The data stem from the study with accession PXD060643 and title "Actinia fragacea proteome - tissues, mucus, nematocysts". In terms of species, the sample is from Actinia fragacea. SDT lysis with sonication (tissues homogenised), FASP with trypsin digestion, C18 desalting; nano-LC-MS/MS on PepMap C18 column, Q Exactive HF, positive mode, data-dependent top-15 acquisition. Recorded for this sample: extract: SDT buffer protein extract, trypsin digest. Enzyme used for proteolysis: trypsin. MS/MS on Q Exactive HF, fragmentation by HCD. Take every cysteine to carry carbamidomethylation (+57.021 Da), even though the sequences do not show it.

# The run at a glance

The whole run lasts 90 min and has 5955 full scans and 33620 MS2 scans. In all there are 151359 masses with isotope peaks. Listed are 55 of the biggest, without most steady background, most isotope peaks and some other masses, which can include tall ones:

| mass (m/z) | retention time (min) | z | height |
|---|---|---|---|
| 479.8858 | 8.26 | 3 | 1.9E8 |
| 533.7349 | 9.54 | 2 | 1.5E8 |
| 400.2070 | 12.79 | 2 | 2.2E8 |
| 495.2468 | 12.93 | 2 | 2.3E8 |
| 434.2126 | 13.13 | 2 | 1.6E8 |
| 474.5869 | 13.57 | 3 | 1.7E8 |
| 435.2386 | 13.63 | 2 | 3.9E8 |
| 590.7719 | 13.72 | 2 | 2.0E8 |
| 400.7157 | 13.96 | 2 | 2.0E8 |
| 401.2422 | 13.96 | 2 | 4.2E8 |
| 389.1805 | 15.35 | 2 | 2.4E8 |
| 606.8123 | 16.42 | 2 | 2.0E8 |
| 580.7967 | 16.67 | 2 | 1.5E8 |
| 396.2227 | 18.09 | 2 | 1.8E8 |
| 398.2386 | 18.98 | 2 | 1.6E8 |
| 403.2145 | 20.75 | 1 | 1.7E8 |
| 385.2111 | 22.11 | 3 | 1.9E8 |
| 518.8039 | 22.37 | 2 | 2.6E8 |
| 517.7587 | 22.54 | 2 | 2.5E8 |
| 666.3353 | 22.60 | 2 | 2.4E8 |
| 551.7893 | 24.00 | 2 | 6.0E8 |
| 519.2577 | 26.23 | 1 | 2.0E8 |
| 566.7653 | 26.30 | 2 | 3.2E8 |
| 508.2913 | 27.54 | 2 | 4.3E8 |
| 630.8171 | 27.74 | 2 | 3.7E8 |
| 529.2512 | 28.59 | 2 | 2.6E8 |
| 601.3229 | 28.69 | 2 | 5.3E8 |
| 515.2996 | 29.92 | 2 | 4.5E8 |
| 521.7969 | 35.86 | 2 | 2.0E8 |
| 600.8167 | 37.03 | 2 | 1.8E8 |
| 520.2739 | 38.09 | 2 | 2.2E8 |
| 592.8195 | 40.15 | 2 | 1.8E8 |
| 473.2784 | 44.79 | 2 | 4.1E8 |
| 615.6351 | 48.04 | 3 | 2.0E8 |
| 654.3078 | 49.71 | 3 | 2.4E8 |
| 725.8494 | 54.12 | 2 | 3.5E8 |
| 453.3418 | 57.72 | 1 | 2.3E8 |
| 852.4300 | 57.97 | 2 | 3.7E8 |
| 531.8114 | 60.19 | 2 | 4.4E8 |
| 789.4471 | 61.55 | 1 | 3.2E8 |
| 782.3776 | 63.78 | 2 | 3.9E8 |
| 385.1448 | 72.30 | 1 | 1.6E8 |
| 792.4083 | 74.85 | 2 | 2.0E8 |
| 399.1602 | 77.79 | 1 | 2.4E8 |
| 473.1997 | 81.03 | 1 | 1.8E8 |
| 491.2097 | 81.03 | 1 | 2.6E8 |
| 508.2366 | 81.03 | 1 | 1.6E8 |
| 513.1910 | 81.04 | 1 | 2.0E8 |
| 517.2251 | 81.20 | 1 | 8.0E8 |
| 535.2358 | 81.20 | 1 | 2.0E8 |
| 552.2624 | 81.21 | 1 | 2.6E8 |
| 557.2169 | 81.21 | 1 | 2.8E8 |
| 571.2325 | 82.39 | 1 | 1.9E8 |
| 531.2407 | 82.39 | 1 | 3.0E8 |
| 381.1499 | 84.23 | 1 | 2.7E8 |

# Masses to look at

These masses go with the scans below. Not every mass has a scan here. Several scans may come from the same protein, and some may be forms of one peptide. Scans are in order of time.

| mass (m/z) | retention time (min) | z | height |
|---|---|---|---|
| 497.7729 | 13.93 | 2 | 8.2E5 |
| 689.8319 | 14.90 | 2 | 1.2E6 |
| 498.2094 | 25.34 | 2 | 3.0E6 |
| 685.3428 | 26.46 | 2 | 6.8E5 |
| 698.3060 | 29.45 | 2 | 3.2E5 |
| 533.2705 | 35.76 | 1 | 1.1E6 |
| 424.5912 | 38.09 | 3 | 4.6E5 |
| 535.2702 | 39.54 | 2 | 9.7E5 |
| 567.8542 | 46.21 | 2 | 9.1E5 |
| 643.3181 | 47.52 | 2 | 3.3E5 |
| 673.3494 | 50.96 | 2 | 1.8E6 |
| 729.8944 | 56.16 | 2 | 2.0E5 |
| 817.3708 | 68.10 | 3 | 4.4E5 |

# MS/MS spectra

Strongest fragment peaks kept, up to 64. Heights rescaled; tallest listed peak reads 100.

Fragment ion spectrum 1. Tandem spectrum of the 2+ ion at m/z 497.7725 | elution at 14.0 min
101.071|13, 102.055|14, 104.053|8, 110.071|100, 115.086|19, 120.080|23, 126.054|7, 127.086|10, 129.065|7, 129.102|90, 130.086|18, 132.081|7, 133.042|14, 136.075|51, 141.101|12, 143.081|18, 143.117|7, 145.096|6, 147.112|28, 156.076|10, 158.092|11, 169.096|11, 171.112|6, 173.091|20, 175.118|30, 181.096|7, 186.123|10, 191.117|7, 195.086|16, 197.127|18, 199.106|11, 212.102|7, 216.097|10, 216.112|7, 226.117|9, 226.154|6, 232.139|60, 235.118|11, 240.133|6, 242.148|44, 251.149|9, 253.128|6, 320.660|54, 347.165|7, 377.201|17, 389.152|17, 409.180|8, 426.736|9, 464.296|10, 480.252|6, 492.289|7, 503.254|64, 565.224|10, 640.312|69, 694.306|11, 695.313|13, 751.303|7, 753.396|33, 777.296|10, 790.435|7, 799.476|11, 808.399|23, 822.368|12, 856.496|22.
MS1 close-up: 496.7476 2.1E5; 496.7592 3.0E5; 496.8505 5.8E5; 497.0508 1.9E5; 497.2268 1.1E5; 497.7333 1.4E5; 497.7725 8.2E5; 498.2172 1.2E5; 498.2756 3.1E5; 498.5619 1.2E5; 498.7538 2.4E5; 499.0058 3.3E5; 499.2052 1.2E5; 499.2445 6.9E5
First choice: AAVLHGVN[+0.9840]GR
Estimated confidence: confident, 99%
Close rivals: -
Protein: Metalloendopeptidase (LOC116290999, A0A6P8HE49, Actinia tenebrosa)
Peaks accounted for: 110.071 -> Imm-H, 115.086 -> a2, 143.081 -> b2, 143.117 -> int. AV-CO, 158.092 -> y1-NH3, 171.112 -> int. AV, 175.118 -> y1, 195.086 -> int. HG, 232.139 -> y2, 242.148 -> b3, 251.149 -> int. LH, 320.660 -> y6++, 347.165 -> y3, 377.201 -> y7++, 409.180 -> int. HGVN[+0.9840], 426.736 -> y8++, 464.296 -> a5, 492.289 -> b5, 503.254 -> y5, 640.312 -> y6, 753.396 -> y7

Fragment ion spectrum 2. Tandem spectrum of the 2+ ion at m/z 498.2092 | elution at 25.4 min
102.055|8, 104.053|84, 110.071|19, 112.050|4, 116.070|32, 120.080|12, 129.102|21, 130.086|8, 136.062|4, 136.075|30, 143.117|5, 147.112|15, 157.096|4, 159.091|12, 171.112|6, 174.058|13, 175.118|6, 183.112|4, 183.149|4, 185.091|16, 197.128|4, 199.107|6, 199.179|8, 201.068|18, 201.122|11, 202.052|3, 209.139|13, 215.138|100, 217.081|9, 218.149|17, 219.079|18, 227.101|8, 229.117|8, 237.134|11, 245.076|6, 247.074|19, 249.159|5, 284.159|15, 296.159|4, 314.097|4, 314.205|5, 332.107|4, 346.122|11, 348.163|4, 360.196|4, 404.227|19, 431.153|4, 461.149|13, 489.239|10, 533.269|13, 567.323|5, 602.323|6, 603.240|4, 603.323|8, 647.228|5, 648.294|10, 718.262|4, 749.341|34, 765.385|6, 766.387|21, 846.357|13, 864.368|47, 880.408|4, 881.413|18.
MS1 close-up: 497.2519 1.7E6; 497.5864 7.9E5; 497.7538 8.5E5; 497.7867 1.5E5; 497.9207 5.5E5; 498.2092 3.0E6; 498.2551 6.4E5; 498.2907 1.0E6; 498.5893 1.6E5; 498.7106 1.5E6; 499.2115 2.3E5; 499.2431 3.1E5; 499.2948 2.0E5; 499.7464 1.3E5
First choice: MDTDEWAK
Estimated confidence: confident, 99%
Close rivals: -
Protein: Uncharacterized protein LOC116306811 (LOC116306811, A0A6P8J433, Actinia tenebrosa)
Peaks accounted for: 102.055 -> Imm-E, 104.053 -> Imm-M, 129.102 -> y1-H2O, 130.086 -> y1-NH3, 147.112 -> y1, 159.091 -> Imm-W, 201.122 -> y2-NH3, 218.149 -> y2, 219.079 -> a2, 247.074 -> b2, 314.097 -> int. DTD-H2O, 332.107 -> int. DTD, 346.122 -> int. TDE, 404.227 -> y3, 431.153 -> int. DEW, 461.149 -> int. DTDE, 533.269 -> y4, 648.294 -> y5, 749.341 -> y6, 846.357 -> y7-H2O, 864.368 -> y7

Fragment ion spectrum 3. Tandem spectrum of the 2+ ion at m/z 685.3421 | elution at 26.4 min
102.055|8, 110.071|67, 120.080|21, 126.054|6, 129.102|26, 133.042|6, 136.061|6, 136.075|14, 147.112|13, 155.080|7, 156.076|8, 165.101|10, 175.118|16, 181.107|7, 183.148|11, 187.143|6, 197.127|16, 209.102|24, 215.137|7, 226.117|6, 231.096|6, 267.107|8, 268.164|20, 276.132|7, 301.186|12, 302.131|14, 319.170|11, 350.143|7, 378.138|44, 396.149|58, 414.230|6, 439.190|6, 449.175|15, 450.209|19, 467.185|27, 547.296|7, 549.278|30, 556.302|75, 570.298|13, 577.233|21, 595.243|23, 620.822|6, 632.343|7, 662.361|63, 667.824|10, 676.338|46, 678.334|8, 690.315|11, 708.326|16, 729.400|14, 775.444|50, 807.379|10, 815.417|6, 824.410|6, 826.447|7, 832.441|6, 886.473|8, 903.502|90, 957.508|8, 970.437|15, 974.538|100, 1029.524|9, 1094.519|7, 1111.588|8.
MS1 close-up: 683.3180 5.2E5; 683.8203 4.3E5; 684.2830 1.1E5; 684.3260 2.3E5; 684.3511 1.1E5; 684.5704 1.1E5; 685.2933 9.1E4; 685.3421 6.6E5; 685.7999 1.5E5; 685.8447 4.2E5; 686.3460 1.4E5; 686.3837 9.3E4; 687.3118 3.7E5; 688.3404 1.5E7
First choice: EEHAQIIVMGSR
Estimated confidence: fairly confident, 90%
Close rivals: -
Protein: Uncharacterized protein LOC116306811 (LOC116306811, A0A6P8J433, Actinia tenebrosa)
Peaks accounted for: 102.055 -> a1, 110.071 -> Imm-H, 175.118 -> y1, 181.107 -> int. HA-CO, 209.102 -> int. HA, 231.096 -> a2, 267.107 -> int. EH, 319.170 -> y3, 378.138 -> b3-H2O, 396.149 -> b3, 439.190 -> a4, 449.175 -> b4-H2O, 450.209 -> y4, 467.185 -> b4, 547.296 -> y10-H2O++, 549.278 -> y5, 556.302 -> y10++, 577.233 -> b5-H2O, 595.243 -> b5, 620.822 -> y11++, 662.361 -> y6, 676.338 -> parent-H2O++, 690.315 -> b6-H2O, 708.326 -> b6, 775.444 -> y7, 886.473 -> y8-NH3, 903.502 -> y8, 957.508 -> y9-NH3, 974.538 -> y9, 1111.588 -> y10

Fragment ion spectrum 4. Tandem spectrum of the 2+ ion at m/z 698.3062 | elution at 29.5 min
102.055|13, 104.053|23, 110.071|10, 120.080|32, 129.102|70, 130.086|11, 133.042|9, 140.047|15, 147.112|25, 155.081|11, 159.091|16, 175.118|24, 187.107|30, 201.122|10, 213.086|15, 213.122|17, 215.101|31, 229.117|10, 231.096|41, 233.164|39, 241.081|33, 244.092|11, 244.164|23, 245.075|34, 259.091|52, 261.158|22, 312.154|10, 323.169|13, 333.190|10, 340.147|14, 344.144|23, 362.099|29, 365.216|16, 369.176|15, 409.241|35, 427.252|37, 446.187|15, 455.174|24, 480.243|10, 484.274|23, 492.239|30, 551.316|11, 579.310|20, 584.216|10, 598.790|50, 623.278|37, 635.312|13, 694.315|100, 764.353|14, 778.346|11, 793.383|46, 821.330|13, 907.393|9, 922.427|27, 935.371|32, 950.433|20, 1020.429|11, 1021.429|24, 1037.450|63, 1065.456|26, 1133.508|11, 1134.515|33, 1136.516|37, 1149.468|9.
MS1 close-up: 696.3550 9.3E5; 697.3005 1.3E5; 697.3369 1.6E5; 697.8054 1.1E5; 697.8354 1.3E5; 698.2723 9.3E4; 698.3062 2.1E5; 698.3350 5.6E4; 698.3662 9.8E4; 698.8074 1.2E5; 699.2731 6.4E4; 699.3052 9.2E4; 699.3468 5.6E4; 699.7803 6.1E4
First choice: EEVDEVAMSTER picked at isotope +1
Estimated confidence: confident, 99%
Close rivals: -
Protein: Eukaryotic translation initiation factor 4H (LOC116308082, A0A6P8J947, Actinia tenebrosa)
Peaks accounted for: 102.055 -> a1, 104.053 -> Imm-M, 175.118 -> y1, 231.096 -> a2, 241.081 -> b2-H2O, 259.091 -> b2, 340.147 -> b3-H2O, 344.144 -> int. EVD, 455.174 -> b4-H2O, 492.239 -> y4, 584.216 -> b5-H2O, 623.278 -> y5, 694.315 -> y6, 793.383 -> y7, 922.427 -> y8, 1020.429 -> y9-NH3, 1021.429 -> y9-NH3 iso1, 1037.450 -> y9, 1136.516 -> y10

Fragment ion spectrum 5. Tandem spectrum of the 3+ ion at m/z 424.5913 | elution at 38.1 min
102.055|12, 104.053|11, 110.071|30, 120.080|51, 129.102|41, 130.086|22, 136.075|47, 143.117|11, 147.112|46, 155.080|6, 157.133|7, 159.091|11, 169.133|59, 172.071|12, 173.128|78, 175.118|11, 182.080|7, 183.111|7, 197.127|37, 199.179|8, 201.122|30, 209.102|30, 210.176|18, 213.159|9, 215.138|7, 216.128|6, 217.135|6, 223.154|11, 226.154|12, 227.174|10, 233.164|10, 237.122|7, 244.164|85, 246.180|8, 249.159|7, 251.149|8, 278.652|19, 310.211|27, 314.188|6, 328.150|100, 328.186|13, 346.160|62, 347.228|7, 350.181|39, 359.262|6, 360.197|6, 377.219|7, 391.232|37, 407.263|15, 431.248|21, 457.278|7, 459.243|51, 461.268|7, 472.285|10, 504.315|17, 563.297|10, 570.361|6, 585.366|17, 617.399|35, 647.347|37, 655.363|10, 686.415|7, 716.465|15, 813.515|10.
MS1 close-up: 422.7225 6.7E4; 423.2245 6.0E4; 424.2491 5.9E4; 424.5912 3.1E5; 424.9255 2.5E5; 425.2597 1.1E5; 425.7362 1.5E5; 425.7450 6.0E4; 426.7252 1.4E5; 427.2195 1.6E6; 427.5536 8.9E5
First choice: HAHIPVIIFPK
Estimated confidence: confident, 99%
Close rivals: -
Protein: Uncharacterized protein LOC116306811 (LOC116306811, A0A6P8J433, Actinia tenebrosa)
Peaks accounted for: 110.071 -> Imm-H, 120.080 -> Imm-F, 129.102 -> y1-H2O, 130.086 -> y1-NH3, 147.112 -> y1, 169.133 -> int. PV-CO, 197.127 -> int. PV, 199.179 -> int. II-CO, 209.102 -> b2, 213.159 -> int. VI, 223.154 -> int. HI-CO, 226.154 -> y2-H2O, 227.174 -> int. II, 244.164 -> y2, 251.149 -> int. HI, 278.652 -> b5++, 310.211 -> int. IPV, 328.150 -> b3-H2O, 328.186 -> b6++, 346.160 -> b3, 391.232 -> y3, 407.263 -> y7++, 431.248 -> a4, 459.243 -> b4, 504.315 -> y4, 570.361 -> int. PVIIF, 617.399 -> y5, 655.363 -> b6, 716.465 -> y6, 813.515 -> y7

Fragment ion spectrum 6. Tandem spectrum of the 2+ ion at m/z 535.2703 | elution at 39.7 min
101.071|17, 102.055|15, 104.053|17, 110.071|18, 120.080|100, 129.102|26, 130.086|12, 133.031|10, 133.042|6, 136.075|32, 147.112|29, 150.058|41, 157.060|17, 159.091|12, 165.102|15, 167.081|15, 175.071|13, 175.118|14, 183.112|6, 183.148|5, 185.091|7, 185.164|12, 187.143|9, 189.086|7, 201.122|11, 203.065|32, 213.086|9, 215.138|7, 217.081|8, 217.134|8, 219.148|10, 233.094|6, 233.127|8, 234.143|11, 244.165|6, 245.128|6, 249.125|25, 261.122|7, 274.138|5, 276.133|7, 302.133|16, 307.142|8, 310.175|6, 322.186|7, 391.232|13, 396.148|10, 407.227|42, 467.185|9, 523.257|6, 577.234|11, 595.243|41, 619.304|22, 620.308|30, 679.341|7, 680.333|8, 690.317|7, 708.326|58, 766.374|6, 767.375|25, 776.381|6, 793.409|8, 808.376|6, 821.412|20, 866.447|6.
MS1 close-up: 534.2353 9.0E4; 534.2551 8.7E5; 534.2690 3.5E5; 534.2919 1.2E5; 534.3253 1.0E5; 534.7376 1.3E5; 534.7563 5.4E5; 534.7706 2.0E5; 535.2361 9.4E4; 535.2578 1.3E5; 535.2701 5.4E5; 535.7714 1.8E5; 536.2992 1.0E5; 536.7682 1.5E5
Against scan 3, the neutral mass is about 300.14 Da lighter. Recurring here: that scan's b3, b4, b5 and b6.
First choice: EEHAQIIVM
Estimated confidence: confident, 99%
Close rivals: -
Protein: Uncharacterized protein LOC116306811 (LOC116306811, A0A6P8J433, Actinia tenebrosa)
Peaks accounted for: 101.071 -> Imm-Q, 102.055 -> a1, 104.053 -> Imm-M, 110.071 -> Imm-H, 150.058 -> y1, 249.125 -> y2, 396.148 -> b3, 467.185 -> b4, 577.234 -> b5-H2O, 595.243 -> b5, 680.333 -> a6, 690.317 -> b6-H2O, 708.326 -> b6, 821.412 -> b7

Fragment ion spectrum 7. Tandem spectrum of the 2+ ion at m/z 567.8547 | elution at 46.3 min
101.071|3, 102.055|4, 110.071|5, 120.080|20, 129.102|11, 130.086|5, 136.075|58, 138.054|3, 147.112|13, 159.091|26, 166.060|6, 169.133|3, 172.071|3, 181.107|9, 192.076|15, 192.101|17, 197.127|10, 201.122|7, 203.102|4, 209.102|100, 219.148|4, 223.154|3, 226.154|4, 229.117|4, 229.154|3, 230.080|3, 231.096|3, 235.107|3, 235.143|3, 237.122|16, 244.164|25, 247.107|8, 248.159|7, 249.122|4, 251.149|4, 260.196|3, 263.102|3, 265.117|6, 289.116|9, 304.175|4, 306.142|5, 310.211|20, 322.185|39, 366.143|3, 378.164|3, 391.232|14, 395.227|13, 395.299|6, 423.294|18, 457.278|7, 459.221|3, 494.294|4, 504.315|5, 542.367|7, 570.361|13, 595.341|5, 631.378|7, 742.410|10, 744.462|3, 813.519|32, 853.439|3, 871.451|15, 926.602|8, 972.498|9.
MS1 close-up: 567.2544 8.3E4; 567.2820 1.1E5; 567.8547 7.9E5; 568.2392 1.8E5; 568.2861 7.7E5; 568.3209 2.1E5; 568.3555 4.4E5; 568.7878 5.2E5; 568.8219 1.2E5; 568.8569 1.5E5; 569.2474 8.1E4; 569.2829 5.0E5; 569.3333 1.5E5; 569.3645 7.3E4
Relative to scan 5, the neutral mass is about 137.06 Da lighter. Recurring here: that scan's y1, y2, y3, y4 and y7. Shifted by that mass: that scan's b3 to 209.102 (b2 here), b4 to 322.185 (b3 here).
First choice: AHIPVIIFPK
Estimated confidence: confident, 99%
Close rivals: -
Protein: Uncharacterized protein LOC116306811 (LOC116306811, A0A6P8J433, Actinia tenebrosa)
Peaks accounted for: 110.071 -> Imm-H, 120.080 -> Imm-F, 129.102 -> y1-H2O, 130.086 -> y1-NH3, 147.112 -> y1, 169.133 -> int. PV-CO, 181.107 -> a2, 197.127 -> int. PV, 209.102 -> b2, 223.154 -> int. HI-CO, 226.154 -> y2-H2O, 244.164 -> y2, 251.149 -> int. HI, 304.175 -> b3-H2O, 310.211 -> int. IPV, 322.185 -> b3, 391.232 -> y3, 423.294 -> int. IPVI, 504.315 -> y4, 570.361 -> int. PVIIF, 813.519 -> y7, 926.602 -> y8

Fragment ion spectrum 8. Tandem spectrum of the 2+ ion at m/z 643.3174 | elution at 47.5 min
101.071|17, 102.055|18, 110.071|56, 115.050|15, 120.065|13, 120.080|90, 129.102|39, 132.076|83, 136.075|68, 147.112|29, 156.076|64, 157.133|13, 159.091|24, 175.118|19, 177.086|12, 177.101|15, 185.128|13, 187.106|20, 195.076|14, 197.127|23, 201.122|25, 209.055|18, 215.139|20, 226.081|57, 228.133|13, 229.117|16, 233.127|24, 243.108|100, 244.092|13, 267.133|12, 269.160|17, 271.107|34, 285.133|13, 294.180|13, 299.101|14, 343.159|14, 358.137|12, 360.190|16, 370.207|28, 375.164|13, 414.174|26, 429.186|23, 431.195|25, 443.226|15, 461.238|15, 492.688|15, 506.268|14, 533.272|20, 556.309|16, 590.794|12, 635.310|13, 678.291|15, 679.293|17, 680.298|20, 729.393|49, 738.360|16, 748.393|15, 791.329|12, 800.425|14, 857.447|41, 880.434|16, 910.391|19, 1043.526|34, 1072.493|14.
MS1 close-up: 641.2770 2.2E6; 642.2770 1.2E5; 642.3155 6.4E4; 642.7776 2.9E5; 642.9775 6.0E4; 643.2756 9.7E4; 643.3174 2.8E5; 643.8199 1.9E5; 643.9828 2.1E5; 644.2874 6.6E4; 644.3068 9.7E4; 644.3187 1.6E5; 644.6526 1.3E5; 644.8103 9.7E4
First choice: NQWGAPVYTLH
Estimated confidence: confident, 99%
Close rivals: -
Protein: APOBEC1 complementation factor-like isoform X1 (LOC116308677, A0A6P8J4N6, Actinia tenebrosa)
Peaks accounted for: 101.071 -> Imm-Q, 110.071 -> Imm-H, 136.075 -> Imm-Y, 156.076 -> y1, 159.091 -> Imm-W, 226.081 -> b2-NH3, 243.108 -> b2, 269.160 -> y2, 360.190 -> int. PVY, 370.207 -> y3, 429.186 -> b3, 461.238 -> int. PVYT, 533.272 -> y4, 729.393 -> y6, 800.425 -> y7, 857.447 -> y8, 1043.526 -> y9

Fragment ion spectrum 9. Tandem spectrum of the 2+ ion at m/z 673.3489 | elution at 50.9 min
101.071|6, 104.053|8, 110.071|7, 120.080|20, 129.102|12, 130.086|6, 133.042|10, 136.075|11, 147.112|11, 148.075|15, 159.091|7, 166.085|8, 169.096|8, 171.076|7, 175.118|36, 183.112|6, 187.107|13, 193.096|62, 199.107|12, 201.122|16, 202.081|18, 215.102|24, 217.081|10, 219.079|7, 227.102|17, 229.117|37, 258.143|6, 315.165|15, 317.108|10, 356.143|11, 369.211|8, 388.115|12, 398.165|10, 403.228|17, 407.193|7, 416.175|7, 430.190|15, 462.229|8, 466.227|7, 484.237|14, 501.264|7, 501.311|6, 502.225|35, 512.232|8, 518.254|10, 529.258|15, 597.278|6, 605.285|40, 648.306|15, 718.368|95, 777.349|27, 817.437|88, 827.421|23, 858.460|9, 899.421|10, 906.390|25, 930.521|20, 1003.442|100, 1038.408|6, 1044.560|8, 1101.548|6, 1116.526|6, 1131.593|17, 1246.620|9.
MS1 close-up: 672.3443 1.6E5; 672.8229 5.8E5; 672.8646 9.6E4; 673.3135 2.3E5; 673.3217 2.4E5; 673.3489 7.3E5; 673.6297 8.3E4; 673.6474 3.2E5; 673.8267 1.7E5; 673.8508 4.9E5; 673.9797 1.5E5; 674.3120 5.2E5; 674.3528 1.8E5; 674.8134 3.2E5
First choice: VDSNLVLSDLDR
Estimated confidence: confident, 99%
Close rivals: -
Protein: ribose-5-phosphate isomerase (LOC116305541, A0A6P8IW83, Actinia tenebrosa)
Peaks accounted for: 175.118 -> y1, 187.107 -> a2, 215.102 -> b2, 315.165 -> int. SNL, 317.108 -> int. DSN, 398.165 -> b4-H2O, 403.228 -> y3, 416.175 -> b4, 430.190 -> int. DSNL, 501.264 -> a5, 512.232 -> b5-NH3, 518.254 -> y4, 529.258 -> b5, 605.285 -> y5, 718.368 -> y6, 817.437 -> y7, 930.521 -> y8, 1044.560 -> y9, 1131.593 -> y10, 1246.620 -> y11

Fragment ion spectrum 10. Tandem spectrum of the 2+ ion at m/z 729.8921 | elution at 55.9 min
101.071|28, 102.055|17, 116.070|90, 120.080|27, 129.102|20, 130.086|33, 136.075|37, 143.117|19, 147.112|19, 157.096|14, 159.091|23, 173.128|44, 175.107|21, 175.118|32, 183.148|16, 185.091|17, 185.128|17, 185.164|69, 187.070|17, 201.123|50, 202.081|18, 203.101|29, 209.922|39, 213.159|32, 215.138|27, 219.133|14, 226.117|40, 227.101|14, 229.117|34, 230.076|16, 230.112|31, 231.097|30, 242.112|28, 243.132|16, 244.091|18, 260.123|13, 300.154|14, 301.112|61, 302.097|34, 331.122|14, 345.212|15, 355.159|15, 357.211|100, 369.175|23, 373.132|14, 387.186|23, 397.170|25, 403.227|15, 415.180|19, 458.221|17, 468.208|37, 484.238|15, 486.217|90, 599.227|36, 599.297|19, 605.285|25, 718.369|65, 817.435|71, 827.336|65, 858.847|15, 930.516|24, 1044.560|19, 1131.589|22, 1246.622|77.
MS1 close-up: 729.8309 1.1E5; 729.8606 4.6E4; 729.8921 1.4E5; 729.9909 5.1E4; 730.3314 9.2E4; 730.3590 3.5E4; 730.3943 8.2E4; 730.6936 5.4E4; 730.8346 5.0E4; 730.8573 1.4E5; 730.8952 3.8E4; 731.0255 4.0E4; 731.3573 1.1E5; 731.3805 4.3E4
Relative to scan 9, the neutral mass is about 113.09 Da heavier. Recurring here: that scan's y3, y5, y6, y7, y8, y9, y10 and y11.
First choice: IVDSNLVLSDLDR
Estimated confidence: confident, 99%
Close rivals: -
Protein: ribose-5-phosphate isomerase (LOC116305541, A0A6P8IW83, Actinia tenebrosa)
Peaks accounted for: 175.118 -> y1, 185.164 -> a2, 213.159 -> b2, 403.227 -> y3, 605.285 -> y5, 718.369 -> y6, 817.435 -> y7, 930.516 -> y8, 1044.560 -> y9, 1131.589 -> y10, 1246.622 -> y11

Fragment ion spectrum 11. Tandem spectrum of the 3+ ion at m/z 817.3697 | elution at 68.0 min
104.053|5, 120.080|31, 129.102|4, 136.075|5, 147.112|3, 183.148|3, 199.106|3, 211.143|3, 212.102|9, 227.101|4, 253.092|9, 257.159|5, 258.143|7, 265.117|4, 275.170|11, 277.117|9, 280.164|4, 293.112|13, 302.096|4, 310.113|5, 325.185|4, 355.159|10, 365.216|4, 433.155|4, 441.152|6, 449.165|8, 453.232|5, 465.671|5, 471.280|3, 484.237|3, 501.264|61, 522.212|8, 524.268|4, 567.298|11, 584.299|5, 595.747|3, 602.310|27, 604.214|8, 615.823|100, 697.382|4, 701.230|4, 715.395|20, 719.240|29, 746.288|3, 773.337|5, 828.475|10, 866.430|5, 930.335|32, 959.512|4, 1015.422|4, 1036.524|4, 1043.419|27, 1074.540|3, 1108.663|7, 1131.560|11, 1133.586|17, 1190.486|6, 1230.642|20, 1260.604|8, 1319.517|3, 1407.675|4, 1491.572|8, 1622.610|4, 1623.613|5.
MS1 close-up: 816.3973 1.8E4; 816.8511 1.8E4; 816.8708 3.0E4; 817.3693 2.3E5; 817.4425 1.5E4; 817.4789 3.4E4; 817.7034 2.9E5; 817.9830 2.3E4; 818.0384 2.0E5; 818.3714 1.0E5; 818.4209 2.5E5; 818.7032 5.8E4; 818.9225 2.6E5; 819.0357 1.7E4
First choice: DHGMYDPNLFEGDMLLTPEQK
Estimated confidence: confident, 99%
Close rivals: -
Protein: Metalloendopeptidase (LOC116290999, A0A6P8HE49, Actinia tenebrosa)
Peaks accounted for: 104.053 -> Imm-M, 120.080 -> Imm-F, 129.102 -> y1-H2O, 136.075 -> Imm-Y, 147.112 -> y1, 199.106 -> int. TP, 212.102 -> int. PN, 227.101 -> int. PE, 253.092 -> b2, 257.159 -> y2-H2O, 258.143 -> y2-NH3, 275.170 -> y2, 277.117 -> int. FE, 302.096 -> int. EGD, 310.113 -> b3, 325.185 -> int. PNL, 355.159 -> int. PEQ, 441.152 -> b4, 449.165 -> int. FEGD, 465.671 -> b8++, 484.237 -> y4-NH3, 501.264 -> y4, 522.212 -> b9++, 584.299 -> y5-H2O, 595.747 -> b10++, 602.310 -> y5, 604.214 -> b5, 697.382 -> y6-H2O, 701.230 -> b6-H2O, 715.395 -> y6, 719.240 -> b6, 746.288 -> b13++, 828.475 -> y7, 866.430 -> y15++, 930.335 -> b8, 959.512 -> y8, 1015.422 -> b18-NH3++, 1043.419 -> b9, 1074.540 -> y9, 1131.560 -> y10, 1190.486 -> b10, 1260.604 -> y11, 1319.517 -> b11, 1407.675 -> y12, 1491.572 -> b13, 1622.610 -> b14, 1623.613 -> b14 iso1

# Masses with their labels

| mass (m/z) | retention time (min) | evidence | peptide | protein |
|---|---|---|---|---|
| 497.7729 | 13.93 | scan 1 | AAVLHGVN[+0.9840]GR | Metalloendopeptidase (A0A6P8HE49) |
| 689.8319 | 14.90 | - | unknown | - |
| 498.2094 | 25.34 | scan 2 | MDTDEWAK | Uncharacterized protein LOC116306811 (A0A6P8J433) |
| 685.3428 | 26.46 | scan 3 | EEHAQIIVMGSR | Uncharacterized protein LOC116306811 (A0A6P8J433) |
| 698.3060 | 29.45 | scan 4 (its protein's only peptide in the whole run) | EEVDEVAMSTER picked at isotope +1 | Eukaryotic translation initiation factor 4H (A0A6P8J947) (rests on one peptide) |
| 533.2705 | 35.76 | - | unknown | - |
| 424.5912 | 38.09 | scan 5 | HAHIPVIIFPK | Uncharacterized protein LOC116306811 (A0A6P8J433) |
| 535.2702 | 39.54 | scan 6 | EEHAQIIVM | Uncharacterized protein LOC116306811 (A0A6P8J433) |
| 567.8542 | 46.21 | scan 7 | AHIPVIIFPK | Uncharacterized protein LOC116306811 (A0A6P8J433) |
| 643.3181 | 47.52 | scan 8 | NQWGAPVYTLH | APOBEC1 complementation factor-like isoform X1 (A0A6P8J4N6) |
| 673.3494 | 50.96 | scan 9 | VDSNLVLSDLDR | ribose-5-phosphate isomerase (A0A6P8IW83) |
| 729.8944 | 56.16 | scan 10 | IVDSNLVLSDLDR | ribose-5-phosphate isomerase (A0A6P8IW83) |
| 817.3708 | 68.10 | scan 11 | DHGMYDPNLFEGDMLLTPEQK | Metalloendopeptidase (A0A6P8HE49) |

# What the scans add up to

- Scans 1 and 11: 2 peptides of Metalloendopeptidase (LOC116290999, A0A6P8HE49, Actinia tenebrosa). These scans cover residues 17-47 of its 347 residues.
- Scans 2, 3, 5, 6 and 7: 5 peptides of Uncharacterized protein LOC116306811 (LOC116306811, A0A6P8J433, Actinia tenebrosa). These scans cover residues 59-66, 112-123 and 143-153 of its 154 residues.
- Scans 9 and 10: 2 peptides of ribose-5-phosphate isomerase (LOC116305541, A0A6P8IW83, Actinia tenebrosa). These scans cover residues 91-103 of its 259 residues.